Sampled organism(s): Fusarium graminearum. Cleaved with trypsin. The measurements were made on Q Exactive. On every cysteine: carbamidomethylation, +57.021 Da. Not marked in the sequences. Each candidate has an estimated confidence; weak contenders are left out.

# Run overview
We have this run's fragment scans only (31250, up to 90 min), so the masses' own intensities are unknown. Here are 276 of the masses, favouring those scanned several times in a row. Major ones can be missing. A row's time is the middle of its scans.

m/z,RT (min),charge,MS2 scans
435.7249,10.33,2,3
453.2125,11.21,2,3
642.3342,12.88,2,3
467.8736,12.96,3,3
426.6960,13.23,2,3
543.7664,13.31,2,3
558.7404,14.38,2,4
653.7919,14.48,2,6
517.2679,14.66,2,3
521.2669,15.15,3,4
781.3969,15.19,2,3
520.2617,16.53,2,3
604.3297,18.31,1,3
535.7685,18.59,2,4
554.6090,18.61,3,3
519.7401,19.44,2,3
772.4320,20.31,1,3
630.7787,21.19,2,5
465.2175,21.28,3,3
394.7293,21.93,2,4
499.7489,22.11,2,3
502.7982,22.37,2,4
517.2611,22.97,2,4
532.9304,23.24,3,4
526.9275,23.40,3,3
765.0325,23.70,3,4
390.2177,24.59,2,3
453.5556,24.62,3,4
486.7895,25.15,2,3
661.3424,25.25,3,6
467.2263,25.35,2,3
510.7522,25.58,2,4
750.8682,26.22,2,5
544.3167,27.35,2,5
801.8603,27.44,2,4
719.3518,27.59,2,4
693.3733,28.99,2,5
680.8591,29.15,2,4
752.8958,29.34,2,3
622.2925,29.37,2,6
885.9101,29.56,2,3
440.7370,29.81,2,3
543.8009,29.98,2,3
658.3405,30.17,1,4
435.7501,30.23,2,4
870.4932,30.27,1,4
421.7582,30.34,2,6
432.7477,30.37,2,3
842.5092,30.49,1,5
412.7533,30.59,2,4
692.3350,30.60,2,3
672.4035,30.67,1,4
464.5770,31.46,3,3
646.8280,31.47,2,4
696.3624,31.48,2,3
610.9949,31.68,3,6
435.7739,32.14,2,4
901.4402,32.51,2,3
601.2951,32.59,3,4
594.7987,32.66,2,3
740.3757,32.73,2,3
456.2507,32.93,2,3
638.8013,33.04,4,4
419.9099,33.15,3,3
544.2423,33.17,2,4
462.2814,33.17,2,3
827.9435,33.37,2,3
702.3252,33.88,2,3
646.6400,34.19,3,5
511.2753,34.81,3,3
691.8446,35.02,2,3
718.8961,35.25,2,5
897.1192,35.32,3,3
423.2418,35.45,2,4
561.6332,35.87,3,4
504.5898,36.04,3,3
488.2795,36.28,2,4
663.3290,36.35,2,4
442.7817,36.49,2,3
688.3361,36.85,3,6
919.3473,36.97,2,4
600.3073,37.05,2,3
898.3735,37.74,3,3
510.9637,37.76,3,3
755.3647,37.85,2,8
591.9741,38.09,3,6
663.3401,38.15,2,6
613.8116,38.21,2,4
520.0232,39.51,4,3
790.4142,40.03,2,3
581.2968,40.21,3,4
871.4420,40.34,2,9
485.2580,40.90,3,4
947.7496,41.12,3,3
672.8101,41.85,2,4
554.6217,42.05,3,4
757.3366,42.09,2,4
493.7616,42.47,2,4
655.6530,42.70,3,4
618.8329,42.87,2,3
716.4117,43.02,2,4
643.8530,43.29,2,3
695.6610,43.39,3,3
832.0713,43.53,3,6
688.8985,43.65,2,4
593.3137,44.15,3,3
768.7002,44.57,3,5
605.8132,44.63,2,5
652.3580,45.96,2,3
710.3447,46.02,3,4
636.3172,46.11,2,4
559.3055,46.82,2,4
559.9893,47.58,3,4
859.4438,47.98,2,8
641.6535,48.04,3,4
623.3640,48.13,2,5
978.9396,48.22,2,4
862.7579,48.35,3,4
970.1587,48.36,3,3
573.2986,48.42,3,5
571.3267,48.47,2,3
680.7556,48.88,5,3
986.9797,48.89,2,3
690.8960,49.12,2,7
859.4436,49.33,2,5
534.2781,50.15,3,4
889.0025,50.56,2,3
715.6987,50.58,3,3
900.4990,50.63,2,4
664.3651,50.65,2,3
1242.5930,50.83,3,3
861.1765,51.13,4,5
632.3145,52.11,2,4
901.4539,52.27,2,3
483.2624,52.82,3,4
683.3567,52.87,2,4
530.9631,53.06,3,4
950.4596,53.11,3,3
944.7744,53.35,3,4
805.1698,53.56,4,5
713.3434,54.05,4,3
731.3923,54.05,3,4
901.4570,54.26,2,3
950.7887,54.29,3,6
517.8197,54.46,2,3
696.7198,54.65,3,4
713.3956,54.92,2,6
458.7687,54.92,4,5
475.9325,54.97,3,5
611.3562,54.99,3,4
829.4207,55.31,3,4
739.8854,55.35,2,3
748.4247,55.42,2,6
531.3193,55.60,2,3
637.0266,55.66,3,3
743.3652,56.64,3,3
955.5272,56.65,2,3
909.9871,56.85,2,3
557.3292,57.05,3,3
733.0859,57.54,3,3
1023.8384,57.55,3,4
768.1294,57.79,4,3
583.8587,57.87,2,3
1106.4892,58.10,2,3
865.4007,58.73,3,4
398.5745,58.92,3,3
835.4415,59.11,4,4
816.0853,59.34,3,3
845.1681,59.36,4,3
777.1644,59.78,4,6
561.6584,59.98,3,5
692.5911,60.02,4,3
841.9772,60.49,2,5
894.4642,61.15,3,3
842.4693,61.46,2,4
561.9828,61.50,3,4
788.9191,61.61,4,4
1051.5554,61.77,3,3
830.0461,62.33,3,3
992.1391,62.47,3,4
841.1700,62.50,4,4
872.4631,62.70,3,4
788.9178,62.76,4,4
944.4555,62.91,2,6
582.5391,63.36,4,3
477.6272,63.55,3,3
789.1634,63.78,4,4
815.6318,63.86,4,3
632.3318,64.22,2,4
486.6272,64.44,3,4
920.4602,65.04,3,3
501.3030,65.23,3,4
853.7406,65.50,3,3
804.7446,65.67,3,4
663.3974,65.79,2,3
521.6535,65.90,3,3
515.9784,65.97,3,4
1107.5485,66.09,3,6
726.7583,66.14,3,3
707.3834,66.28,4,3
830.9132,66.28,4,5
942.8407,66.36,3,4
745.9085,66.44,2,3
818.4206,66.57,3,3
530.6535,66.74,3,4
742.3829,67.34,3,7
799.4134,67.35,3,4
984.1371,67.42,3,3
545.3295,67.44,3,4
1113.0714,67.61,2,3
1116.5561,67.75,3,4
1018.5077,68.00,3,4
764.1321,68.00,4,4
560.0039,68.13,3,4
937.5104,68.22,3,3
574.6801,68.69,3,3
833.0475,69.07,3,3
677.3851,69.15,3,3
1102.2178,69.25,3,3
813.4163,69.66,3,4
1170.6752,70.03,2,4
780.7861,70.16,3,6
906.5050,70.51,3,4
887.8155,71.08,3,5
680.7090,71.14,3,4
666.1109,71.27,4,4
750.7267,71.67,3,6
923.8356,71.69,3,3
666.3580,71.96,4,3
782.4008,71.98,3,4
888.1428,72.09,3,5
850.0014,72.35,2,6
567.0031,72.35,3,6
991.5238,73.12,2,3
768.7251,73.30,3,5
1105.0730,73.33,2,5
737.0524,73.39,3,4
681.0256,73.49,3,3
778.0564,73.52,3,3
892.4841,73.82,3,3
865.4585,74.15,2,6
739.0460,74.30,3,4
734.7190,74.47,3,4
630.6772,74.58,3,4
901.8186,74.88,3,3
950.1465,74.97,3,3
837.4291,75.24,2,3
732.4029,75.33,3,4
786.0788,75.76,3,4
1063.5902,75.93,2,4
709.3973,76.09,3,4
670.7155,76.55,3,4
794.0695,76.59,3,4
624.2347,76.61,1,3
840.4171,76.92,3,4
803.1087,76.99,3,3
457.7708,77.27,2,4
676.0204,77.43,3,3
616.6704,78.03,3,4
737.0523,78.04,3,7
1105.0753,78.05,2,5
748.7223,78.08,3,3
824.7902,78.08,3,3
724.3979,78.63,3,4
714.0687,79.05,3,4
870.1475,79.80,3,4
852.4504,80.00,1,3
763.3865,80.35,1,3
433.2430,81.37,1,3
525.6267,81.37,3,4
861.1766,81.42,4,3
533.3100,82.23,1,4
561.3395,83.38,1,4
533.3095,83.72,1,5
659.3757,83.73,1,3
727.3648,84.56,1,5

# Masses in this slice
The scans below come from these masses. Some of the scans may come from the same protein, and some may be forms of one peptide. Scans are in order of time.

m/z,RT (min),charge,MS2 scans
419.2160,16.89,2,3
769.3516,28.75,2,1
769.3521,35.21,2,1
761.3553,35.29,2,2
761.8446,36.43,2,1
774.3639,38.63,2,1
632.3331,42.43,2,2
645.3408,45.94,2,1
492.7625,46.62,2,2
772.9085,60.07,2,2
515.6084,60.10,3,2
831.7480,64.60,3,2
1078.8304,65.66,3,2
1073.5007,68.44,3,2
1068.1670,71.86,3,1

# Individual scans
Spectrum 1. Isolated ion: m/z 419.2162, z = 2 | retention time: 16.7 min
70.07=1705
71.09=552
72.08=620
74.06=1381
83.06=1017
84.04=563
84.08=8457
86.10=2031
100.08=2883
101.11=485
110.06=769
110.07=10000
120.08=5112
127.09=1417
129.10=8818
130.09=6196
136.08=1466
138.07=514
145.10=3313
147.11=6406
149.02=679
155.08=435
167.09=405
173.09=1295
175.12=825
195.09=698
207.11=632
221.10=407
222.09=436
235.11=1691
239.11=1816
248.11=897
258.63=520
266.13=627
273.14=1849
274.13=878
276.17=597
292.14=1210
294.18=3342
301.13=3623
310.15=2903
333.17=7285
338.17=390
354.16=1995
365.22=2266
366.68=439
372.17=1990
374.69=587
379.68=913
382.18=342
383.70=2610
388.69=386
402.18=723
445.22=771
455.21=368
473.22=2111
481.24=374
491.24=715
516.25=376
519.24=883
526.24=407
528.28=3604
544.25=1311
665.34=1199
Possible identities:
  ATHYAFK (99%)
Protein: Sterol 24-C-methyltransferase ERG6A (FG02783.1, I1RGC4, Gibberella zeae)
Interpreted peaks: Imm-H at 110.07 | y(1)-H2O at 129.10 | Imm-K-NH3 at 84.08 | y(5)^2 at 333.17 | y(1) at 147.11 | y(1)-NH3 at 130.09 | Imm-F at 120.08 | HY internal at 301.13 | y(4) at 528.28 | y(2) at 294.18 | a(2) at 145.10 | b(3) at 310.15 | y(6)^2 at 383.70 | y(3) at 365.22 | b(4) at 473.22 | HYA internal at 372.17 | HY-CO internal at 273.14 | TH internal at 239.11 | YA internal at 235.11 | Imm-Y at 136.08 | Imm-T at 74.06 | b(5) at 544.25 | b(2) at 173.09 | b(3)-H2O at 292.14 | y(5) at 665.34 | HYAF internal at 519.24 | a(4) at 445.22 | THY internal at 402.18 | YA-CO internal at 207.11 | y(2)-H2O at 276.17 | y(6)-H2O^2 at 374.69 | Imm-K at 101.11 | b(2)-H2O at 155.08 | b(5)-H2O at 526.24 | TH-H2O internal at 221.10 | a(5) at 516.25 | b(4)-H2O at 455.21 | YAF internal at 382.18

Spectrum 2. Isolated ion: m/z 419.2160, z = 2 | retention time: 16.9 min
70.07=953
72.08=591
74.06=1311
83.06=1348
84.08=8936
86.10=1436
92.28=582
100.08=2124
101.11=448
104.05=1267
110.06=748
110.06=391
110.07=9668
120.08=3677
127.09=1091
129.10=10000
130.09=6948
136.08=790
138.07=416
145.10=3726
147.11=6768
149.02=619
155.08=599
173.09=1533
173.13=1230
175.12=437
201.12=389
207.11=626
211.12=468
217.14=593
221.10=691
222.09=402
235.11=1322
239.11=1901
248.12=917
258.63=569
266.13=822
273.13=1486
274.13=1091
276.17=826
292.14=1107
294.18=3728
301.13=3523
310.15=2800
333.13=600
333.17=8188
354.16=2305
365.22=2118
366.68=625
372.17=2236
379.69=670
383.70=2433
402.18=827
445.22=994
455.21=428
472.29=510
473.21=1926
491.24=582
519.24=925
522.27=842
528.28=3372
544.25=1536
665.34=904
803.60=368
The same precursor as scan 1 and at about the same time. Shared peaks include that scan's b(5), y(1), y(2), y(3), y(4), y(5), y(5)^2 and y(6)^2.
Possible identities:
  ATHYAFK (99%)
Protein: Sterol 24-C-methyltransferase ERG6A (FG02783.1, I1RGC4, Gibberella zeae)
Interpreted peaks: y(1)-H2O at 129.10 | Imm-H at 110.07 | Imm-K-NH3 at 84.08 | y(5)^2 at 333.17 | y(1)-NH3 at 130.09 | y(1) at 147.11 | y(2) at 294.18 | a(2) at 145.10 | Imm-F at 120.08 | HY internal at 301.13 | y(4) at 528.28 | b(3) at 310.15 | y(6)^2 at 383.70 | HYA internal at 372.17 | y(3) at 365.22 | b(4) at 473.21 | TH internal at 239.11 | b(5) at 544.25 | b(2) at 173.09 | HY-CO internal at 273.13 | YA internal at 235.11 | Imm-T at 74.06 | b(3)-H2O at 292.14 | a(4) at 445.22 | HYAF internal at 519.24 | y(5) at 665.34 | THY internal at 402.18 | y(2)-H2O at 276.17 | Imm-Y at 136.08 | TH-H2O internal at 221.10 | YA-CO internal at 207.11 | b(2)-H2O at 155.08 | TH-CO internal at 211.12 | Imm-K at 101.11 | b(4)-H2O at 455.21

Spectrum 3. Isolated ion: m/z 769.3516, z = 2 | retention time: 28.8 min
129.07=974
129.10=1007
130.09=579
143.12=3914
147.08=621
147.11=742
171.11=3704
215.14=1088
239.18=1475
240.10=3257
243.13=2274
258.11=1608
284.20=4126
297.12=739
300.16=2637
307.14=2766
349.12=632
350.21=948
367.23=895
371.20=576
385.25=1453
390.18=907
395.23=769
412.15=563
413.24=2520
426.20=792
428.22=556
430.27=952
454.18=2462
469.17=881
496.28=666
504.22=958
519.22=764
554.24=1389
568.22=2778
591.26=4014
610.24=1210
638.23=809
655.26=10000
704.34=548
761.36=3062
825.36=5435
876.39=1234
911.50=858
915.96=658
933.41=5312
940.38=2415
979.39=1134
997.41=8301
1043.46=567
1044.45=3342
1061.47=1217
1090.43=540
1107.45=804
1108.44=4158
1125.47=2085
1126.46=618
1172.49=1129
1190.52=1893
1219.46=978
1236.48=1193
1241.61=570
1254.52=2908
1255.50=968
Possible identities:
  LGIEQGDGISNM(ox)CK (99%)
Protein: Sterol 24-C-methyltransferase ERG6A (FG02783.1, I1RGC4, Gibberella zeae)
Interpreted peaks: y(5) at 655.26 | y(9) at 997.41 | y(7) at 825.36 | y(9)-CH4SO at 933.41 | y(10)-NH3 at 1108.44 | b(3) at 284.20 | y(5)-CH4SO at 591.26 | a(2) at 143.12 | b(2) at 171.11 | EQ-H2O internal at 240.10 | y(7)-CH4SO at 761.36 | y(11) at 1254.52 | y(4) at 568.22 | y(2) at 307.14 | GIE internal at 300.16 | b(4) at 413.24 | y(3) at 454.18 | y(8) at 940.38 | IE internal at 243.13 | y(10) at 1125.47 | y(11)-CH4SO at 1190.52 | EQ internal at 258.11 | a(4) at 385.25 | y(8)-CH4SO at 876.39 | y(10)-CH4SO at 1061.47 | y(9)-H2O at 979.39 | IE-CO internal at 215.14 | y(1)-H2O at 129.10 | y(4)-CH4SO at 504.22 | y(3)-CH4SO at 390.18 | y(5)-NH3 at 638.23 | b(4)-H2O at 395.23 | y(1) at 147.11 | SNM(ox) internal at 349.12 | y(1)-NH3 at 130.09 | IEQ internal at 371.20 | GIEQ internal at 428.22 | y(6)-CH4SO at 704.34

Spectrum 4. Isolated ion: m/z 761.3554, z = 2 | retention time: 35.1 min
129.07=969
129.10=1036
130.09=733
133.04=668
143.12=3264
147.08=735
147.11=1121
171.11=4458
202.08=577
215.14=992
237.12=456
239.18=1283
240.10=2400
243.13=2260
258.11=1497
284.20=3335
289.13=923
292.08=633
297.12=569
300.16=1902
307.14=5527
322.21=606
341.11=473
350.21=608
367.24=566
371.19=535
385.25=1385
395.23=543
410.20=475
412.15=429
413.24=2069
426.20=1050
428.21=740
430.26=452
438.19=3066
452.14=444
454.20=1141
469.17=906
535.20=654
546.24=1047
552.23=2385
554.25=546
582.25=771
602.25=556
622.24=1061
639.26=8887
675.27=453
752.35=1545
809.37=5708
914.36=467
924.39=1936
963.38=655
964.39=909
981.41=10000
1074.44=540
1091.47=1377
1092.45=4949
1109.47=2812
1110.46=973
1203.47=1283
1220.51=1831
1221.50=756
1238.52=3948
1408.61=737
Against scan 3, this peptide measures about 15.99 Da lighter. Shared peaks include scan 3's b(2), b(3), b(4), y(1) and y(2). Shifted by that mass: that scan's y(3) to 438.19, y(4) to 552.23, y(5) to 639.26, y(7) to 809.37, y(8) to 924.39.
Possible identities:
  LGIEQGDGISNMCK (99%)
Protein: Sterol 24-C-methyltransferase ERG6A (FG02783.1, I1RGC4, Gibberella zeae)
Interpreted peaks: y(9) at 981.41 | y(5) at 639.26 | y(7) at 809.37 | y(2) at 307.14 | y(10)-NH3 at 1092.45 | b(2) at 171.11 | y(11) at 1238.52 | b(3) at 284.20 | a(2) at 143.12 | y(3) at 438.19 | y(10) at 1109.47 | EQ-H2O internal at 240.10 | y(4) at 552.23 | IE internal at 243.13 | b(4) at 413.24 | y(8) at 924.39 | GIE internal at 300.16 | y(11)-H2O at 1220.51 | y(6) at 752.35 | EQ internal at 258.11 | a(4) at 385.25 | y(10)-H2O at 1091.47 | y(1) at 147.11 | y(5)-NH3 at 622.24 | y(10)-H2O^2 at 546.24 | y(1)-H2O at 129.10 | IE-CO internal at 215.14 | y(2)-H2O at 289.13 | y(9)-NH3 at 964.39 | y(11)-NH3 at 1221.50 | GIEQ internal at 428.21 | y(13) at 1408.61 | y(1)-NH3 at 130.09 | Imm-C(cam) at 133.04 | y(4)-NH3 at 535.20 | MC internal at 292.08 | SN internal at 202.08 | b(4)-H2O at 395.23 | IEQ internal at 371.19

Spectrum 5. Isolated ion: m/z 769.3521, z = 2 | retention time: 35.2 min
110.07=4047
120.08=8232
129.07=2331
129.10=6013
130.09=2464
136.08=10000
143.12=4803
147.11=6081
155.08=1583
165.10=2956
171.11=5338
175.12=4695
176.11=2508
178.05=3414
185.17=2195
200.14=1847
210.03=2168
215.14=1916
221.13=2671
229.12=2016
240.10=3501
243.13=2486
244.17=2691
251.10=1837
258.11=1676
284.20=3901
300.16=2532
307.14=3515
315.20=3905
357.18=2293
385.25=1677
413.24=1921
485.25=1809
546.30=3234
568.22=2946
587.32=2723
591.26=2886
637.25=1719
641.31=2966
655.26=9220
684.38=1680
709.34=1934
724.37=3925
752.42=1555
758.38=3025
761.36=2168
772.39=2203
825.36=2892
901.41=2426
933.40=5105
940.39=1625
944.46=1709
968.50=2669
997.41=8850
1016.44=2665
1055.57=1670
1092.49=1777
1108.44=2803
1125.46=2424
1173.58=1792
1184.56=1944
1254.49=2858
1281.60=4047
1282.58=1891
The same precursor as scan 3, but 6 min later. Shared peaks include scan 3's y(2), y(4), y(5), y(7), y(8), y(9), y(10) and y(11).
Possible identities:
  LGIEQGDGISNM(ox)CK (99%)
Protein: Sterol 24-C-methyltransferase ERG6A (FG02783.1, I1RGC4, Gibberella zeae)
Interpreted peaks: y(5) at 655.26 | y(9) at 997.41 | y(1) at 147.11 | y(1)-H2O at 129.10 | b(2) at 171.11 | a(2) at 143.12 | b(3) at 284.20 | y(2) at 307.14 | y(4) at 568.22 | y(7) at 825.36 | y(5)-CH4SO at 591.26 | y(11) at 1254.49 | y(10)-NH3 at 1108.44 | GIE internal at 300.16 | y(1)-NH3 at 130.09 | y(10) at 1125.46 | y(7)-CH4SO at 761.36 | b(4) at 413.24 | y(5)-H2O at 637.25 | a(4) at 385.25 | y(8) at 940.39
Probable co-eluting peptide: FTDGFMIHSGQPAK (2+), giving y(3) at 315.20 | y(6) at 587.32 | y(7) at 724.37 | y(9) at 968.50

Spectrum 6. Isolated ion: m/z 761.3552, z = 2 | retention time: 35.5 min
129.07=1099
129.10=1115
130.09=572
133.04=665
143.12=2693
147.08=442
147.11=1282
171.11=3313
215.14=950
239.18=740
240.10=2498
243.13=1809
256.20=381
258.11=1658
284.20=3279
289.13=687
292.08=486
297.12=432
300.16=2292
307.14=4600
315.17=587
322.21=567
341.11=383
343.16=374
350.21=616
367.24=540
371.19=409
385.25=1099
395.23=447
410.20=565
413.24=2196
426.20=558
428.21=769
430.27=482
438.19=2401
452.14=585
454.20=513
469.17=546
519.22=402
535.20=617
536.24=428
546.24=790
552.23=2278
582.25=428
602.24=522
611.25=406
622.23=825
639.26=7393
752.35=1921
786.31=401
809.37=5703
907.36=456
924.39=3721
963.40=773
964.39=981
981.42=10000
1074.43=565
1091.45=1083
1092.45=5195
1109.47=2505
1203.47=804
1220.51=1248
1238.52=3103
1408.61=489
Same precursor as scan 4 and at about the same time. Shared peaks include scan 4's y(5), y(6), y(7), y(8), y(9), y(10), y(11) and y(13).
Possible identities:
  LGIEQGDGISNMCK (99%)
Protein: Sterol 24-C-methyltransferase ERG6A (FG02783.1, I1RGC4, Gibberella zeae)
Interpreted peaks: y(9) at 981.42 | y(5) at 639.26 | y(7) at 809.37 | y(10)-NH3 at 1092.45 | y(2) at 307.14 | y(8) at 924.39 | b(2) at 171.11 | b(3) at 284.20 | y(11) at 1238.52 | a(2) at 143.12 | y(10) at 1109.47 | EQ-H2O internal at 240.10 | y(3) at 438.19 | GIE internal at 300.16 | y(4) at 552.23 | b(4) at 413.24 | y(6) at 752.35 | IE internal at 243.13 | EQ internal at 258.11 | y(1) at 147.11 | y(11)-H2O at 1220.51 | y(1)-H2O at 129.10 | a(4) at 385.25 | y(10)-H2O at 1091.45 | y(9)-NH3 at 964.39 | IE-CO internal at 215.14 | y(5)-NH3 at 622.23 | y(10)-H2O^2 at 546.24 | y(9)-H2O at 963.40 | GIEQ internal at 428.21 | y(2)-H2O at 289.13 | Imm-C(cam) at 133.04 | y(4)-NH3 at 535.20 | ISN internal at 315.17 | y(1)-NH3 at 130.09 | y(13) at 1408.61 | MC internal at 292.08 | b(4)-H2O at 395.23 | IEQ internal at 371.19 | y(11)-NH3^2 at 611.25 | a(3) at 256.20 | GDGI internal at 343.16

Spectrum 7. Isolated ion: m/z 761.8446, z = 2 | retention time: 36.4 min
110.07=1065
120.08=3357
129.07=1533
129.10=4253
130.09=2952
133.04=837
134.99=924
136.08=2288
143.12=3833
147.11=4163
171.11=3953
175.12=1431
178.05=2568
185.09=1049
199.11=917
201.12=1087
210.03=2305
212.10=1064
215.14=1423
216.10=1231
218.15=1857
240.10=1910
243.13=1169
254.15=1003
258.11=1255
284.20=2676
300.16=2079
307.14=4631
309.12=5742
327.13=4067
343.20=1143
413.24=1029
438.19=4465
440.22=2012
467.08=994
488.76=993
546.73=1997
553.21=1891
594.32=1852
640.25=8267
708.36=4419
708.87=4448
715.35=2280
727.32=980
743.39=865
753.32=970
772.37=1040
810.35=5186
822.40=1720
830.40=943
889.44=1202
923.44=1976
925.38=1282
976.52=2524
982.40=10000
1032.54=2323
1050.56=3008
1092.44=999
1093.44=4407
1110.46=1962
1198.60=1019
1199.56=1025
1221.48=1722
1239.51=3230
Against scan 4, this peptide measures about 0.98 Da heavier. Shared peaks include that scan's b(2), b(3), b(4), y(1), y(2) and y(3). Moved by the same mass: that scan's y(4) to 553.21, y(5) to 640.25, y(6) to 753.32, y(7) to 810.35, y(8) to 925.38.
Possible identities:
  LGIEQGDGISN(deam)MCK (99%)
Protein: Sterol 24-C-methyltransferase ERG6A (FG02783.1, I1RGC4, Gibberella zeae)
Interpreted peaks: y(9) at 982.40 | y(5) at 640.25 | y(7) at 810.35 | y(2) at 307.14 | y(3) at 438.19 | y(10)-NH3 at 1093.44 | y(1)-H2O at 129.10 | y(1) at 147.11 | b(2) at 171.11 | a(2) at 143.12 | y(11) at 1239.51 | y(1)-NH3 at 130.09 | b(3) at 284.20 | GIE internal at 300.16 | y(10)-H2O^2 at 546.73 | y(10) at 1110.46 | EQ-H2O internal at 240.10 | y(4) at 553.21 | y(11)-H2O at 1221.48 | IE-CO internal at 215.14 | y(8) at 925.38 | EQ internal at 258.11 | IE internal at 243.13 | IS internal at 201.12 | b(4) at 413.24 | y(10)-H2O at 1092.44 | y(6) at 753.32 | Imm-C(cam) at 133.04

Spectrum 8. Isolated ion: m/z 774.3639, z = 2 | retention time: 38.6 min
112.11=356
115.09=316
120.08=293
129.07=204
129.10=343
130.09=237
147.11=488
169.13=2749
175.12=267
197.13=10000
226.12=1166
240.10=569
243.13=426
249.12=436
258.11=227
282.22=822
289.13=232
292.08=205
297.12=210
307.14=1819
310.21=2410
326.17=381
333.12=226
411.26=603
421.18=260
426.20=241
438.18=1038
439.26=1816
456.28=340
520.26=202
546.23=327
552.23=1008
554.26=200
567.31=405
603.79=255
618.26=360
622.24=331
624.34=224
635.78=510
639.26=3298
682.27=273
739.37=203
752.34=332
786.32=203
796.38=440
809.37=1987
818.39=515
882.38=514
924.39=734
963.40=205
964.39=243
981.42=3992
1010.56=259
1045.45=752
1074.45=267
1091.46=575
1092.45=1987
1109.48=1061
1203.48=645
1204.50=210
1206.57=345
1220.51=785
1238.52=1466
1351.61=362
Against scan 4, the neutral mass is about 26.02 Da heavier. Recurring here: scan 4's y(4), y(5), y(6), y(7), y(8), y(9), y(10) and y(11). Shifted by that mass: scan 4's b(2) to 197.13, b(3) to 310.21, b(4) to 439.26.
Possible identities:
  (+26)-LGIEQGDGISNMCK (85%)
Protein: Sterol 24-C-methyltransferase ERG6A (FG02783.1, I1RGC4, Gibberella zeae)
Interpreted peaks: b(2) at 197.13 | y(9) at 981.42 | y(5) at 639.26 | a(2) at 169.13 | b(3) at 310.21 | y(7) at 809.37 | y(10)-NH3 at 1092.45 | y(2) at 307.14 | b(4) at 439.26 | y(11) at 1238.52 | y(10) at 1109.48 | y(3) at 438.18 | y(4) at 552.23 | a(3) at 282.22 | y(11)-H2O at 1220.51 | y(8) at 924.39 | a(4) at 411.26 | y(10)-H2O at 1091.46 | EQ-H2O internal at 240.10 | y(1) at 147.11 | b(8) at 796.38 | IE internal at 243.13 | b(5) at 567.31 | y(12) at 1351.61 | a(1) at 112.11 | y(1)-H2O at 129.10 | y(6) at 752.34 | y(5)-NH3 at 622.24 | y(10)-H2O^2 at 546.23 | y(9)-NH3 at 964.39 | y(1)-NH3 at 130.09 | y(2)-H2O at 289.13 | EQ internal at 258.11 | SNM internal at 333.12 | b(6) at 624.34 | MC internal at 292.08 | y(9)-H2O at 963.40 | b(7) at 739.37

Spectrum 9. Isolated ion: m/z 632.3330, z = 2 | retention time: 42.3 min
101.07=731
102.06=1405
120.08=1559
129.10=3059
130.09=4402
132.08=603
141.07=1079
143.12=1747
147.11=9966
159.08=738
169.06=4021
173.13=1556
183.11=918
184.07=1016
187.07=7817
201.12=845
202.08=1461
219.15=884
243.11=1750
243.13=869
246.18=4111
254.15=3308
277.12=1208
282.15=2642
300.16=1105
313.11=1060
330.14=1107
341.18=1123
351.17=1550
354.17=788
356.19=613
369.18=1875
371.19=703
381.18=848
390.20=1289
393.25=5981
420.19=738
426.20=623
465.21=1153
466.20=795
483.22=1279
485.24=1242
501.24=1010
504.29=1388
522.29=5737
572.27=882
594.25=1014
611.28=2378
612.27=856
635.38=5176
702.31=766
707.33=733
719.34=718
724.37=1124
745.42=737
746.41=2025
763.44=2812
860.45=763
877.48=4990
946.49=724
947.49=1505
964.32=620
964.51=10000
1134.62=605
Possible identities:
  EGLSNQLEFVK (99%)
Protein: Sterol 24-C-methyltransferase ERG6A (FG02783.1, I1RGC4, Gibberella zeae)
Interpreted peaks: y(8) at 964.51 | y(1) at 147.11 | b(2) at 187.07 | y(3) at 393.25 | y(4) at 522.29 | y(5) at 635.38 | y(7) at 877.48 | y(1)-NH3 at 130.09 | y(2) at 246.18 | b(2)-H2O at 169.06 | y(1)-H2O at 129.10 | y(6) at 763.44 | b(3)-H2O at 282.15 | b(6)-H2O at 611.28 | y(6)-NH3 at 746.41 | b(4)-H2O at 369.18 | NQ internal at 243.11 | Imm-F at 120.08 | LS-CO internal at 173.13 | y(8)-NH3 at 947.49 | SN internal at 202.08 | a(1) at 102.06 | y(4)-H2O at 504.29 | LEF internal at 390.20 | b(5)-H2O at 483.22 | NQLE internal at 485.24 | EF internal at 277.12 | b(7)-H2O at 724.37 | SNQ internal at 330.14 | b(3) at 300.16 | SN-H2O internal at 184.07 | LS-H2O internal at 183.11 | LE internal at 243.13 | b(6)-NH3 at 612.27 | LS internal at 201.12 | y(7)-NH3 at 860.45 | a(2) at 159.08 | y(6)-H2O at 745.42 | Imm-Q at 101.07 | y(8)-H2O at 946.49 | QLE internal at 371.19 | NQL internal at 356.19 | y(10) at 1134.62

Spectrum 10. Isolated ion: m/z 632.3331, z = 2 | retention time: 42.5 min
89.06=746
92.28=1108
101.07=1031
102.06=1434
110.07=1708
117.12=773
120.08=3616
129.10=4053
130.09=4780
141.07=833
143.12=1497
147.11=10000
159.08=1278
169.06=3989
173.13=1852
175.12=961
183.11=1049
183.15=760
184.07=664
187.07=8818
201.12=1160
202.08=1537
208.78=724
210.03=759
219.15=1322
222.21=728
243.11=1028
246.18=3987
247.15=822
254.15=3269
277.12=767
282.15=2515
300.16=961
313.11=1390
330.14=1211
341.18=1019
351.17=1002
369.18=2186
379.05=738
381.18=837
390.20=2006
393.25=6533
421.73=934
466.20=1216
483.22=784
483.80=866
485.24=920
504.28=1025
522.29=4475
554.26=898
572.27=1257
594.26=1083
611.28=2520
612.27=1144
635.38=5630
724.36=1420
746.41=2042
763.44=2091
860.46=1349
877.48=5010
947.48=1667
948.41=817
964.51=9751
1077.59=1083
The same precursor as scan 9 and at about the same time. Shared peaks include scan 9's y(1), y(2), y(3), y(4), y(5), y(6), y(7) and y(8).
Possible identities:
  EGLSNQLEFVK (99%)
Protein: Sterol 24-C-methyltransferase ERG6A (FG02783.1, I1RGC4, Gibberella zeae)
Interpreted peaks: y(1) at 147.11 | y(8) at 964.51 | b(2) at 187.07 | y(3) at 393.25 | y(5) at 635.38 | y(7) at 877.48 | y(1)-NH3 at 130.09 | y(4) at 522.29 | y(1)-H2O at 129.10 | b(2)-H2O at 169.06 | y(2) at 246.18 | Imm-F at 120.08 | b(6)-H2O at 611.28 | b(3)-H2O at 282.15 | b(4)-H2O at 369.18 | y(6) at 763.44 | y(6)-NH3 at 746.41 | LEF internal at 390.20 | LS-CO internal at 173.13 | y(8)-NH3 at 947.48 | SN internal at 202.08 | a(1) at 102.06 | b(7)-H2O at 724.36 | y(7)-NH3 at 860.46 | FV-CO internal at 219.15 | a(2) at 159.08 | SNQ internal at 330.14 | LS internal at 201.12 | b(6)-NH3 at 612.27 | y(9) at 1077.59 | LS-H2O internal at 183.11 | Imm-Q at 101.07 | NQ internal at 243.11 | y(4)-H2O at 504.28 | b(3) at 300.16 | NQLE internal at 485.24 | FV internal at 247.15 | b(5)-H2O at 483.22 | SN-H2O internal at 184.07

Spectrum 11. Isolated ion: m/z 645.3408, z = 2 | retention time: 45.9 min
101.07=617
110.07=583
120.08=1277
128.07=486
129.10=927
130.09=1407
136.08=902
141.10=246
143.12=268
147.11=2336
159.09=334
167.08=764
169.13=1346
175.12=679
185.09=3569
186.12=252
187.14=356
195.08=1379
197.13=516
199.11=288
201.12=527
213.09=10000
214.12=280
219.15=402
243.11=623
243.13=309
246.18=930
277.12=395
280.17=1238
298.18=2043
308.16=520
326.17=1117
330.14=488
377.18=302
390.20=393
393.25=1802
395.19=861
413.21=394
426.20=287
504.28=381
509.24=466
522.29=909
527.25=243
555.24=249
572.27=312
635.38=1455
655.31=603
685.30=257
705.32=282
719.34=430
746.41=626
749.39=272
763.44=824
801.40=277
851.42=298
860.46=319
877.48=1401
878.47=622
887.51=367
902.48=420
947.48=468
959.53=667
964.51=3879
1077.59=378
Compared with scan 10, this peptide measures about 26.02 Da heavier. The peaks in common include that scan's y(2), y(3), y(4), y(5), y(6), y(7), y(8) and y(9). Moved by the same mass: that scan's b(2) to 213.09, b(3) to 326.17.
Possible identities:
  (+26)-EGLSNQLEFVK (85%)
Protein: Sterol 24-C-methyltransferase ERG6A (FG02783.1, I1RGC4, Gibberella zeae)
Interpreted peaks: b(2) at 213.09 | y(8) at 964.51 | a(2) at 185.09 | y(1) at 147.11 | a(3) at 298.18 | y(3) at 393.25 | y(5) at 635.38 | y(1)-NH3 at 130.09 | y(7) at 877.48 | b(2)-H2O at 195.08 | Imm-F at 120.08 | b(3) at 326.17 | y(2) at 246.18 | y(1)-H2O at 129.10 | y(4) at 522.29 | b(4)-H2O at 395.19 | y(6) at 763.44 | y(6)-NH3 at 746.41 | NQ internal at 243.11 | Imm-Q at 101.07 | b(6) at 655.31 | LS internal at 201.12 | b(3)-H2O at 308.16 | SNQ internal at 330.14 | a(1) at 128.07 | y(8)-NH3 at 947.48 | b(5)-H2O at 509.24 | EF internal at 277.12 | b(4) at 413.21 | LEF internal at 390.20 | y(4)-H2O at 504.28 | y(9) at 1077.59 | y(7)-NH3 at 860.46 | LE internal at 243.13 | b(5) at 527.25

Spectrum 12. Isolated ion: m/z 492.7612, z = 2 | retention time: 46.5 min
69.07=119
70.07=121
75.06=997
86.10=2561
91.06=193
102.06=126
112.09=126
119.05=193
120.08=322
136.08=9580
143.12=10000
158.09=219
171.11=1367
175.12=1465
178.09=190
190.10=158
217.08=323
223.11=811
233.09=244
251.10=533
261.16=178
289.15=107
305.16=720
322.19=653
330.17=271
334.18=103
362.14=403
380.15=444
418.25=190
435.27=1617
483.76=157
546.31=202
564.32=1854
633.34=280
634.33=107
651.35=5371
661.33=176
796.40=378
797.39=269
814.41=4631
Possible identities:
  GIYSEIFR (99%)
Protein: Sterol 24-C-methyltransferase ERG6A (FG02783.1, I1RGC4, Gibberella zeae)
Interpreted peaks: a(2) at 143.12 | Imm-Y at 136.08 | y(5) at 651.35 | y(6) at 814.41 | Imm-L/I at 86.10 | y(4) at 564.32 | y(3) at 435.27 | y(1) at 175.12 | b(2) at 171.11 | YS-CO internal at 223.11 | y(2)-NH3 at 305.16 | y(2) at 322.19 | YS internal at 251.10 | YSE internal at 380.15 | YSE-H2O internal at 362.14 | y(6)-H2O at 796.40 | SE internal at 217.08 | Imm-F at 120.08 | y(5)-H2O at 633.34 | SEI internal at 330.17 | y(6)-NH3 at 797.39 | YS-H2O internal at 233.09 | y(1)-NH3 at 158.09 | y(4)-H2O at 546.31 | y(3)-NH3 at 418.25 | IF internal at 261.16 | p-H2O^2 at 483.76 | Imm-E at 102.06 | Imm-R-NH3 at 112.09 | y(5)-NH3 at 634.33 | b(3) at 334.18

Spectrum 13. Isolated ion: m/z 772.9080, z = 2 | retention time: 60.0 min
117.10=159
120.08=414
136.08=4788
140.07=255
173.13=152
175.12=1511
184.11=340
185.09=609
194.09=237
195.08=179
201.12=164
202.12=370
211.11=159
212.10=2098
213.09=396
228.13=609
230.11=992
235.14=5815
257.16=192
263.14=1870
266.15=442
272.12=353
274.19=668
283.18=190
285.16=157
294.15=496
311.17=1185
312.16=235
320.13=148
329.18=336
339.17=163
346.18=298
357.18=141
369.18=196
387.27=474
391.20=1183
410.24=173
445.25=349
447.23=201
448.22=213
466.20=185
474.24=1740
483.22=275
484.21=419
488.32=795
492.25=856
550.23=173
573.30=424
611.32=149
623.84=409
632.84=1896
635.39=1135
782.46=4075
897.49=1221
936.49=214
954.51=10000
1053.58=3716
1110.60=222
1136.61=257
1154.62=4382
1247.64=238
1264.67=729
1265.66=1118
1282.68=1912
Possible identities:
  YVQTVGDFFTIVR (99%)
Protein: Sterol 24-C-methyltransferase ERG6A (FG02783.1, I1RGC4, Gibberella zeae)
Interpreted peaks: y(8) at 954.51 | a(2) at 235.14 | Imm-Y at 136.08 | y(10) at 1154.62 | y(6) at 782.46 | y(9) at 1053.58 | QT-H2O internal at 212.10 | y(11) at 1282.68 | y(11)-H2O^2 at 632.84 | b(2) at 263.14 | b(4)-H2O at 474.24 | y(1) at 175.12 | y(7) at 897.49 | VQT-H2O internal at 311.17 | b(3) at 391.20 | y(5) at 635.39 | y(11)-NH3 at 1265.66 | QT internal at 230.11 | b(4) at 492.25 | y(4) at 488.32 | y(11)-H2O at 1264.67 | y(2) at 274.19 | VQ internal at 228.13 | y(3) at 387.27 | b(5)-H2O at 573.30 | Imm-F at 120.08 | QT-CO internal at 202.12 | VGD internal at 272.12 | VQT internal at 329.18 | y(10)-H2O at 1136.61 | y(8)-H2O at 936.49 | y(2)-NH3 at 257.16 | TV internal at 201.12 | TV-CO internal at 173.13 | GDF internal at 320.13

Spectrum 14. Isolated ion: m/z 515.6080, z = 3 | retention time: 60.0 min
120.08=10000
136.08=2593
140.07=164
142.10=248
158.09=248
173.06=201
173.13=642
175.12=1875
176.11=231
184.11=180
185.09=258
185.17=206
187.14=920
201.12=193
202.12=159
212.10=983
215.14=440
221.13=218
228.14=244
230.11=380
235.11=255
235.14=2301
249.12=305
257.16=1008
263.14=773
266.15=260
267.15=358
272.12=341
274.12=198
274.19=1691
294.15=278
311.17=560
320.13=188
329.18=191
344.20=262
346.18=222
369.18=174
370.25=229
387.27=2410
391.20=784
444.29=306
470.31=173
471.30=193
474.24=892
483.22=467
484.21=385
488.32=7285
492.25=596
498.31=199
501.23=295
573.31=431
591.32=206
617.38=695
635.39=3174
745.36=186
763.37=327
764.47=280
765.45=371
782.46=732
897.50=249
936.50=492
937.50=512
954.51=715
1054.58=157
Same neutral mass as scan 13, at another charge and at about the same time. Shared peaks include that scan's b(4), y(1), y(2), y(3), y(4), y(5), y(6) and y(8).
Possible identities:
  YVQTVGDFFTIVR (99%)
Protein: Sterol 24-C-methyltransferase ERG6A (FG02783.1, I1RGC4, Gibberella zeae)
Interpreted peaks: Imm-F at 120.08 | y(4) at 488.32 | y(5) at 635.39 | Imm-Y at 136.08 | y(3) at 387.27 | a(2) at 235.14 | y(1) at 175.12 | y(2) at 274.19 | y(2)-NH3 at 257.16 | QT-H2O internal at 212.10 | TI-CO internal at 187.14 | b(4)-H2O at 474.24 | b(3) at 391.20 | b(2) at 263.14 | y(6) at 782.46 | y(8) at 954.51 | y(5)-H2O at 617.38 | TV-CO internal at 173.13 | b(4) at 492.25 | VQT-H2O internal at 311.17 | y(8)-H2O at 936.50 | TI internal at 215.14 | b(5)-H2O at 573.31 | QT internal at 230.11 | VGD internal at 272.12 | b(7) at 763.37 | FT internal at 249.12 | y(1)-NH3 at 158.09 | VQ internal at 228.14 | y(3)-NH3 at 370.25 | FT-CO internal at 221.13 | b(5) at 591.32 | GD internal at 173.06 | TV internal at 201.12 | y(4)-NH3 at 471.30 | VQT internal at 329.18 | GDF internal at 320.13 | b(7)-H2O at 745.36 | y(4)-H2O at 470.31 | QT-CO internal at 202.12

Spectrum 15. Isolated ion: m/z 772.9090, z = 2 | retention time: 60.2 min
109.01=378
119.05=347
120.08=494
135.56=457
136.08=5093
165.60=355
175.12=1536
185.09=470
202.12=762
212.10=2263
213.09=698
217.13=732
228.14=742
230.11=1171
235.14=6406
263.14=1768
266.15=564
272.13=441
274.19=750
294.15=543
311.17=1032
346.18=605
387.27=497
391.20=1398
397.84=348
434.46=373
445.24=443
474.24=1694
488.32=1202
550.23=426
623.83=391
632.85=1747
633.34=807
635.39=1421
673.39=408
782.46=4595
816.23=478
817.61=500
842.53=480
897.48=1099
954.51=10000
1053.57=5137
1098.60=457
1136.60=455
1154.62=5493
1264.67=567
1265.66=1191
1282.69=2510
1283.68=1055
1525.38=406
The same neutral mass as scan 14, at another charge and at about the same time. The peaks in common include that scan's b(3), y(1), y(2), y(3), y(4), y(5), y(6) and y(8).
Possible identities:
  YVQTVGDFFTIVR (99%)
Protein: Sterol 24-C-methyltransferase ERG6A (FG02783.1, I1RGC4, Gibberella zeae)
Interpreted peaks: y(8) at 954.51 | a(2) at 235.14 | y(10) at 1154.62 | y(9) at 1053.57 | Imm-Y at 136.08 | y(6) at 782.46 | y(11) at 1282.69 | QT-H2O internal at 212.10 | b(2) at 263.14 | b(4)-H2O at 474.24 | y(1) at 175.12 | y(5) at 635.39 | b(3) at 391.20 | y(4) at 488.32 | y(11)-NH3 at 1265.66 | QT internal at 230.11 | y(7) at 897.48 | QT-CO internal at 202.12 | y(2) at 274.19 | VQ internal at 228.14 | y(11)-H2O at 1264.67 | y(3) at 387.27 | Imm-F at 120.08 | VGD internal at 272.13

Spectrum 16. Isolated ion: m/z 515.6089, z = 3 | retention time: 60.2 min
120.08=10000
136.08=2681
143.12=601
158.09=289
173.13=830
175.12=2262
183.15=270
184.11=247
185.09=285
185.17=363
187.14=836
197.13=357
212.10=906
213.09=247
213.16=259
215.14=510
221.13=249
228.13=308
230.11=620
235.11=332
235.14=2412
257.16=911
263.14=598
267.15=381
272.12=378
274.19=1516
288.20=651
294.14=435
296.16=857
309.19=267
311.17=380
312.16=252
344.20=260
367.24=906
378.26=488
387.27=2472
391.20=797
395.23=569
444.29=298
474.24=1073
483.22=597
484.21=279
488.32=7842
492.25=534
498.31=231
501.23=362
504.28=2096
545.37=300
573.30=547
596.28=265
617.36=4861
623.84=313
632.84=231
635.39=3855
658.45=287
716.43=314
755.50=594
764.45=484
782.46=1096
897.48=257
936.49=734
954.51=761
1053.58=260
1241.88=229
The same neutral mass as scan 15, at another charge and at about the same time. Shared peaks include that scan's y(2), y(3), y(4), y(5), y(6), y(7), y(8) and y(9).
Possible identities:
  YVQTVGDFFTIVR (99%)
Protein: Sterol 24-C-methyltransferase ERG6A (FG02783.1, I1RGC4, Gibberella zeae)
Interpreted peaks: Imm-F at 120.08 | y(4) at 488.32 | y(5) at 635.39 | Imm-Y at 136.08 | y(3) at 387.27 | a(2) at 235.14 | y(1) at 175.12 | y(2) at 274.19 | y(6) at 782.46 | b(4)-H2O at 474.24 | y(2)-NH3 at 257.16 | QT-H2O internal at 212.10 | TI-CO internal at 187.14 | b(3) at 391.20 | y(8) at 954.51 | y(8)-H2O at 936.49 | QT internal at 230.11 | b(2) at 263.14 | b(5)-H2O at 573.30 | b(4) at 492.25 | TI internal at 215.14 | y(6)-H2O at 764.45 | VGD internal at 272.12 | IV-CO internal at 185.17 | TI-H2O internal at 197.13 | VQ internal at 228.13 | y(1)-NH3 at 158.09 | y(5)-H2O^2 at 309.19 | y(9) at 1053.58 | IV internal at 213.16 | y(7) at 897.48 | y(11)-H2O^2 at 632.84

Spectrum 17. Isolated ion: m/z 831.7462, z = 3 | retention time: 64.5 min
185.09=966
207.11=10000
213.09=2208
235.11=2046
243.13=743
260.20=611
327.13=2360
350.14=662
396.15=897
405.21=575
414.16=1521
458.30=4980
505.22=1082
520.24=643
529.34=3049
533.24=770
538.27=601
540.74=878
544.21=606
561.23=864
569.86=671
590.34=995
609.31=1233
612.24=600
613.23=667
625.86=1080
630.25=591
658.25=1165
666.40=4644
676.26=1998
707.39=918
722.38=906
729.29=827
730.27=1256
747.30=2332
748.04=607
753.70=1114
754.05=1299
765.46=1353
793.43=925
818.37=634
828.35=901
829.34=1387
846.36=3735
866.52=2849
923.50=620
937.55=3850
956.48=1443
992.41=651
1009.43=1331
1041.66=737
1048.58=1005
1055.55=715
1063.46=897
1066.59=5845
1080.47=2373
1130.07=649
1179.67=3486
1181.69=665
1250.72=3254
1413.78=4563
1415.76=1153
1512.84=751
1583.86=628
Possible identities:
  SFPDNSFDAVYAIEATVHAPTLK (99%)
Protein: Sterol 24-C-methyltransferase ERG6A (FG02783.1, I1RGC4, Gibberella zeae)
Interpreted peaks: a(2) at 207.11 | y(10) at 1066.59 | y(4) at 458.30 | y(6) at 666.40 | y(13) at 1413.78 | y(9) at 937.55 | y(11) at 1179.67 | y(12) at 1250.72 | y(5) at 529.34 | y(8) at 866.52 | b(10) at 1080.47 | PDN internal at 327.13 | PD internal at 213.09 | b(2) at 235.11 | PDNSFD internal at 676.26 | PDNS internal at 414.16 | y(7) at 765.46 | y(12)^2 at 625.86 | y(10)-H2O at 1048.58 | y(11)^2 at 590.34 | PD-CO internal at 185.09 | y(13)^2 at 707.39 | b(5) at 561.23 | a(5) at 533.24 | y(14) at 1512.84 | IE internal at 243.13 | SFD internal at 350.14 | y(21)^2 at 1130.07 | y(17)^2 at 923.50 | y(2) at 260.20 | b(5)-NH3 at 544.21 | b(6)-H2O at 630.25 | AVYA internal at 405.21

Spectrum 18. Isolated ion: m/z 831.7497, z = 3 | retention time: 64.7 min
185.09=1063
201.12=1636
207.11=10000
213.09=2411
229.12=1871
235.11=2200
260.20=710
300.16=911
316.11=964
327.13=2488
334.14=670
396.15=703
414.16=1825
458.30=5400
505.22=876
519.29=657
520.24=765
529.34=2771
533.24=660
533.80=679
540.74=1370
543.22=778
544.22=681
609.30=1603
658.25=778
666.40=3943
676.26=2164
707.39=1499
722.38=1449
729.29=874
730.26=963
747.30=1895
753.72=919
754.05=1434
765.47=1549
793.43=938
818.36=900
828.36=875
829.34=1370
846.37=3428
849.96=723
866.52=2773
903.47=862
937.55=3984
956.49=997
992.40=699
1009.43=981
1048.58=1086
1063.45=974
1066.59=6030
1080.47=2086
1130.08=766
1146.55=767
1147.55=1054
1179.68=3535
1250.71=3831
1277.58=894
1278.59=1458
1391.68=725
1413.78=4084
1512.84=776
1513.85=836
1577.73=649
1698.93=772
The same precursor as scan 17 and at about the same time. Recurring here: scan 17's y(9), y(10), y(11), y(12), y(13), y(13)^2, y(14) and y(21)^2.
Possible identities:
  SFPDNSFDAVYAIEATVHAPTLK (99%)
Protein: Sterol 24-C-methyltransferase ERG6A (FG02783.1, I1RGC4, Gibberella zeae)
Interpreted peaks: a(2) at 207.11 | y(10) at 1066.59 | y(4) at 458.30 | y(13) at 1413.78 | y(9) at 937.55 | y(6) at 666.40 | y(12) at 1250.71 | y(11) at 1179.68 | y(8) at 866.52 | y(5) at 529.34 | PDN internal at 327.13 | PD internal at 213.09 | b(2) at 235.11 | PDNSFD internal at 676.26 | b(10) at 1080.47 | PDNS internal at 414.16 | TV internal at 201.12 | y(7) at 765.47 | y(13)^2 at 707.39 | y(10)-H2O at 1048.58 | PD-CO internal at 185.09 | y(21)^3 at 753.72 | y(14) 13C at 1513.85 | b(5)-H2O at 543.22 | y(14) at 1512.84 | y(16) at 1698.93 | y(21)^2 at 1130.08 | y(16)^2 at 849.96 | y(2) at 260.20 | y(10)^2 at 533.80 | FDA internal at 334.14

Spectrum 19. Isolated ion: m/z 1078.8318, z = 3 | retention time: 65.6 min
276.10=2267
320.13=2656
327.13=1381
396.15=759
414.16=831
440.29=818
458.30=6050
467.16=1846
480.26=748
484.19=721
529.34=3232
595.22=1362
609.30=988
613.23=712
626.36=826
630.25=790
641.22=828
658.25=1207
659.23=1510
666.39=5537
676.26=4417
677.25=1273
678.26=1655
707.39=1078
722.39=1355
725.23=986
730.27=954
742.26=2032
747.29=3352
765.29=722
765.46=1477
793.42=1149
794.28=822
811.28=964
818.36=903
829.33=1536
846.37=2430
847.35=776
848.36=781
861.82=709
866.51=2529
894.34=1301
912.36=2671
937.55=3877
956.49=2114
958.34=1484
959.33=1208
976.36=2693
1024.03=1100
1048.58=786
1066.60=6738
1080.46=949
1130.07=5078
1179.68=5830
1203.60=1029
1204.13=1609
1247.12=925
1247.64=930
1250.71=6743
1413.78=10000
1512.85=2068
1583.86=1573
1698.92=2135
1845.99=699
Compared with scan 18, this peptide measures about 741.25 Da heavier. Recurring here: scan 18's y(10), y(11), y(12), y(13), y(13)^2, y(14), y(16) and y(21)^2. Shifted by that mass: that scan's b(2) to 976.36 (b(8) here).
Possible identities:
  GDFM(ox)QM(ox)SFPDNSFDAVYAIEATVHAPTLK (99%)
Protein: Sterol 24-C-methyltransferase ERG6A (FG02783.1, I1RGC4, Gibberella zeae)
Interpreted peaks: y(13) at 1413.78 | y(12) at 1250.71 | y(10) at 1066.60 | y(4) at 458.30 | y(11) at 1179.68 | y(6) at 666.39 | y(21)^2 at 1130.07 | PDNSFD internal at 676.26 | y(9) at 937.55 | y(5) at 529.34 | b(8) at 976.36 | b(8)-CH4SO at 912.36 | b(3) at 320.13 | y(8) at 866.51 | M(ox)Q internal at 276.10 | y(16) at 1698.92 | y(14) at 1512.85 | b(6) at 742.26 | b(4) at 467.16 | b(6)-CH4SO at 678.26 | b(8)-H2O at 958.34 | y(7) at 765.46 | PDN internal at 327.13 | b(5) at 595.22 | b(8)-NH3 at 959.33 | y(19)^2 at 1024.03 | y(13)^2 at 707.39 | y(22)^2 at 1203.60 | b(6)-NH3 at 725.23 | b(7)-H2O at 811.28 | y(23)^2 at 1247.12 | PDNS internal at 414.16 | y(4)-H2O at 440.29 | y(10)-H2O at 1048.58 | b(7)-CH4SO at 765.29 | y(17) at 1845.99

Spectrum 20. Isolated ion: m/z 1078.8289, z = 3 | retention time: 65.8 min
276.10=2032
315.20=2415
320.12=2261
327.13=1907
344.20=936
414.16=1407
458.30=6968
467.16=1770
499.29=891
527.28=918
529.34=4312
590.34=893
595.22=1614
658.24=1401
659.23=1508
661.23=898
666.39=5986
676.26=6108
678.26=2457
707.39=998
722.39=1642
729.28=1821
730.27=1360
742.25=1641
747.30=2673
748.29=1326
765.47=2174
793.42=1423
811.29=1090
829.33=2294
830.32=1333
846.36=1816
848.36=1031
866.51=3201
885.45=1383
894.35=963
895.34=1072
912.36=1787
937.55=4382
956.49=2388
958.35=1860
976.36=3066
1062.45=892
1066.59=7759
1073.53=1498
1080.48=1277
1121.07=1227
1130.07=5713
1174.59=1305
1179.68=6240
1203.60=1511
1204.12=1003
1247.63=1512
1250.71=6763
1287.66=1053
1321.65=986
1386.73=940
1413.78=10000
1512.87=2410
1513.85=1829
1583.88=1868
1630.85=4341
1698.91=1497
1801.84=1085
Same precursor as scan 19 and at about the same time. Shared peaks include that scan's y(11), y(12), y(13), y(13)^2, y(14), y(16), y(21)^2 and y(22)^2.
Possible identities:
  GDFM(ox)QM(ox)SFPDNSFDAVYAIEATVHAPTLK (99%)
Protein: Sterol 24-C-methyltransferase ERG6A (FG02783.1, I1RGC4, Gibberella zeae)
Interpreted peaks: y(13) at 1413.78 | y(10) at 1066.59 | y(4) at 458.30 | y(12) at 1250.71 | y(11) at 1179.68 | PDNSFD internal at 676.26 | y(6) at 666.39 | y(21)^2 at 1130.07 | y(9) at 937.55 | y(5) at 529.34 | y(8) at 866.51 | b(8) at 976.36 | b(6)-CH4SO at 678.26 | y(14) at 1512.87 | b(3) at 320.12 | y(7) at 765.47 | M(ox)Q internal at 276.10 | PDN internal at 327.13 | y(15) at 1583.88 | b(8)-H2O at 958.35 | b(8)-CH4SO at 912.36 | b(4) at 467.16 | b(6) at 742.25 | b(5) at 595.22 | y(22)^2 at 1203.60 | y(16) at 1698.91 | PDNS internal at 414.16 | y(21)-H2O^2 at 1121.07 | y(13)^2 at 707.39 | y(11)^2 at 590.34

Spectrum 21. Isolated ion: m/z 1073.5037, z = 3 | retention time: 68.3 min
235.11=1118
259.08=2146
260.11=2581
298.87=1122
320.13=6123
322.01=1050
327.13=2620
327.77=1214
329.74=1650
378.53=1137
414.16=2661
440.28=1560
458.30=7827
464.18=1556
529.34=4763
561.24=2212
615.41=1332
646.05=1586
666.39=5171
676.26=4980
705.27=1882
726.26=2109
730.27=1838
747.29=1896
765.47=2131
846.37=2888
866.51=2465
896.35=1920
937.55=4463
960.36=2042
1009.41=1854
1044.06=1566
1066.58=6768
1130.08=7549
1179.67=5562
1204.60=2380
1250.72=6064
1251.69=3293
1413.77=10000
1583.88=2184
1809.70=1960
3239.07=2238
Compared with scan 20, the neutral mass is about 15.98 Da lighter. Shared peaks include scan 20's y(8), y(9), y(10), y(11), y(12), y(13), y(15) and y(21)^2. Moved by the same mass: that scan's b(6) to 726.26.
Possible identities:
  GDFMQM(ox)SFPDNSFDAVYAIEATVHAPTLK (75%)
  GDFM(ox)QMSFPDNSFDAVYAIEATVHAPTLK (20%)
These differ only in where the modification sits.
Protein: Sterol 24-C-methyltransferase ERG6A (FG02783.1, I1RGC4, Gibberella zeae)
Interpreted peaks, assuming the first: y(13) at 1413.77 | y(4) at 458.30 | y(21)^2 at 1130.08 | y(10) at 1066.58 | b(3) at 320.13 | y(12) at 1250.72 | y(11) at 1179.67 | y(6) at 666.39 | PDNSFD internal at 676.26 | y(5) at 529.34 | y(9) at 937.55 | PDNS internal at 414.16 | PDN internal at 327.13 | MQ internal at 260.11 | y(8) at 866.51 | y(15) at 1583.88 | y(7) at 765.47 | b(6) at 726.26 | b(8) at 960.36 | y(4)-H2O at 440.28 | DNSF internal at 464.18 | SF internal at 235.11

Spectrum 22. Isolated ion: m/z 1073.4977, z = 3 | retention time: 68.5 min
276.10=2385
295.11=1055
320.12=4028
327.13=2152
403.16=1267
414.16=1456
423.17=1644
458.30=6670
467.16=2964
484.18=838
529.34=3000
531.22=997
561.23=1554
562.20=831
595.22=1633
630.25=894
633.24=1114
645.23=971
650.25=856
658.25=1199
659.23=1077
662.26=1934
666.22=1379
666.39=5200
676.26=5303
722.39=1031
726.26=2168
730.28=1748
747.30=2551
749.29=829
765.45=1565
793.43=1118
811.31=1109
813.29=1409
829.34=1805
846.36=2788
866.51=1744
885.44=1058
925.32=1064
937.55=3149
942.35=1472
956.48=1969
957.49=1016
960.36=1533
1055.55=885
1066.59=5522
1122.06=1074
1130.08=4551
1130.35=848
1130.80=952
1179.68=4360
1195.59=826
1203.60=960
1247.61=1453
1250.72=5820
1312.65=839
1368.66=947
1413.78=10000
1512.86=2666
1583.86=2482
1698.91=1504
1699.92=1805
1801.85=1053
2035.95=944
Compared with scan 20, the neutral mass is about 15.99 Da lighter. The peaks in common include scan 20's y(11), y(12), y(13), y(14), y(15), y(16), y(21)^2 and y(22)^2. Moved by the same mass: that scan's b(6) to 726.26, b(8) to 960.36.
Possible identities:
  GDFM(ox)QMSFPDNSFDAVYAIEATVHAPTLK (99%)
Protein: Sterol 24-C-methyltransferase ERG6A (FG02783.1, I1RGC4, Gibberella zeae)
Interpreted peaks: y(13) at 1413.78 | y(4) at 458.30 | y(12) at 1250.72 | y(10) at 1066.59 | PDNSFD internal at 676.26 | y(6) at 666.39 | y(21)^2 at 1130.08 | y(11) at 1179.68 | b(3) at 320.12 | y(9) at 937.55 | y(5) at 529.34 | b(4) at 467.16 | y(14) at 1512.86 | y(15) at 1583.86 | M(ox)Q internal at 276.10 | b(6) at 726.26 | PDN internal at 327.13 | b(6)-CH4SO at 662.26 | y(16) 13C at 1699.92 | y(8) at 866.51 | FM(ox)Q internal at 423.17 | b(5) at 595.22 | y(7) at 765.45 | b(8) at 960.36 | y(16) at 1698.91 | b(8)-H2O at 942.35 | PDNS internal at 414.16 | b(7) at 813.29 | b(4)-CH4SO at 403.16 | FM(ox) internal at 295.11 | b(5)-CH4SO at 531.22 | y(22)^2 at 1203.60 | y(24)^2 at 1312.65 | b(7)-CH4SO at 749.29

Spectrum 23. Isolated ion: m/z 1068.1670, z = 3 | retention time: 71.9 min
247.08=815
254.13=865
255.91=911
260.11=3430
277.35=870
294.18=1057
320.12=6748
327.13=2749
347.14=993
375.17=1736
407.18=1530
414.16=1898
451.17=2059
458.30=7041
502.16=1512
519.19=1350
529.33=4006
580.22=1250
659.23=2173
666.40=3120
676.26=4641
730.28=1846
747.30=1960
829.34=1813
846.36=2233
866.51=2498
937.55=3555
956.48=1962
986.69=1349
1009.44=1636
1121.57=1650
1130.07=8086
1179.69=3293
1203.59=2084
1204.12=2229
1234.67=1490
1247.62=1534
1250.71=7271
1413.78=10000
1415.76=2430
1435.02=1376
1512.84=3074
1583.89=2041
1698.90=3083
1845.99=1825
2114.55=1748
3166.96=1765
Relative to scan 22, this peptide measures about 15.99 Da lighter. Shared peaks include that scan's y(9), y(11), y(12), y(13), y(14), y(15), y(16) and y(21)^2. Moved by the same mass: scan 22's b(4) to 451.17.
Possible identities:
  GDFMQMSFPDNSFDAVYAIEATVHAPTLK (99%)
Protein: Sterol 24-C-methyltransferase ERG6A (FG02783.1, I1RGC4, Gibberella zeae)
Interpreted peaks: y(13) at 1413.78 | y(21)^2 at 1130.07 | y(12) at 1250.71 | y(4) at 458.30 | b(3) at 320.12 | PDNSFD internal at 676.26 | y(5) at 529.33 | y(9) at 937.55 | MQ internal at 260.11 | y(11) at 1179.69 | y(6) at 666.40 | y(16) at 1698.90 | y(14) at 1512.84 | PDN internal at 327.13 | y(8) at 866.51 | b(4) at 451.17 | y(15) at 1583.89 | PDNS internal at 414.16 | y(17) at 1845.99 | y(21)-NH3^2 at 1121.57 | FMQ internal at 407.18

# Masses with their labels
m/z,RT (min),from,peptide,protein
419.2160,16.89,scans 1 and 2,ATHYAFK,FG02783.1
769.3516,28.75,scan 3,LGIEQGDGISNM(ox)CK,FG02783.1
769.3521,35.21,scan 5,LGIEQGDGISNM(ox)CK,FG02783.1
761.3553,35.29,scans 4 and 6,LGIEQGDGISNMCK,FG02783.1
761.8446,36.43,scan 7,LGIEQGDGISN(deam)MCK,FG02783.1
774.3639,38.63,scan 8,(+26)-LGIEQGDGISNMCK,FG02783.1
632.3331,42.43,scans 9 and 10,EGLSNQLEFVK,FG02783.1
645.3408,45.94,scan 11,(+26)-EGLSNQLEFVK,FG02783.1
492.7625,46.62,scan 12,GIYSEIFR,FG02783.1
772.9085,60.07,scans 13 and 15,YVQTVGDFFTIVR,FG02783.1
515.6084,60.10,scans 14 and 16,YVQTVGDFFTIVR,FG02783.1
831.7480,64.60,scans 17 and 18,SFPDNSFDAVYAIEATVHAPTLK,FG02783.1
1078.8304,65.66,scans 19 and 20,GDFM(ox)QM(ox)SFPDNSFDAVYAIEATVHAPTLK,FG02783.1
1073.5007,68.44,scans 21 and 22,GDFM(ox)QMSFPDNSFDAVYAIEATVHAPTLK,FG02783.1
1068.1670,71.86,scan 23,GDFMQMSFPDNSFDAVYAIEATVHAPTLK,FG02783.1

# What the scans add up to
- Scans 1, 2, 3, 4, 5, 6, 7, 8, 9, 10, 11, 12, 13, 14, 15, 16, 17, 18, 19, 20, 21, 22 and 23: 7 peptides of Sterol 24-C-methyltransferase ERG6A (FG02783.1, I1RGC4, Gibberella zeae). These scans cover residues 169-223, 254-267 and 307-319 of its 381 residues.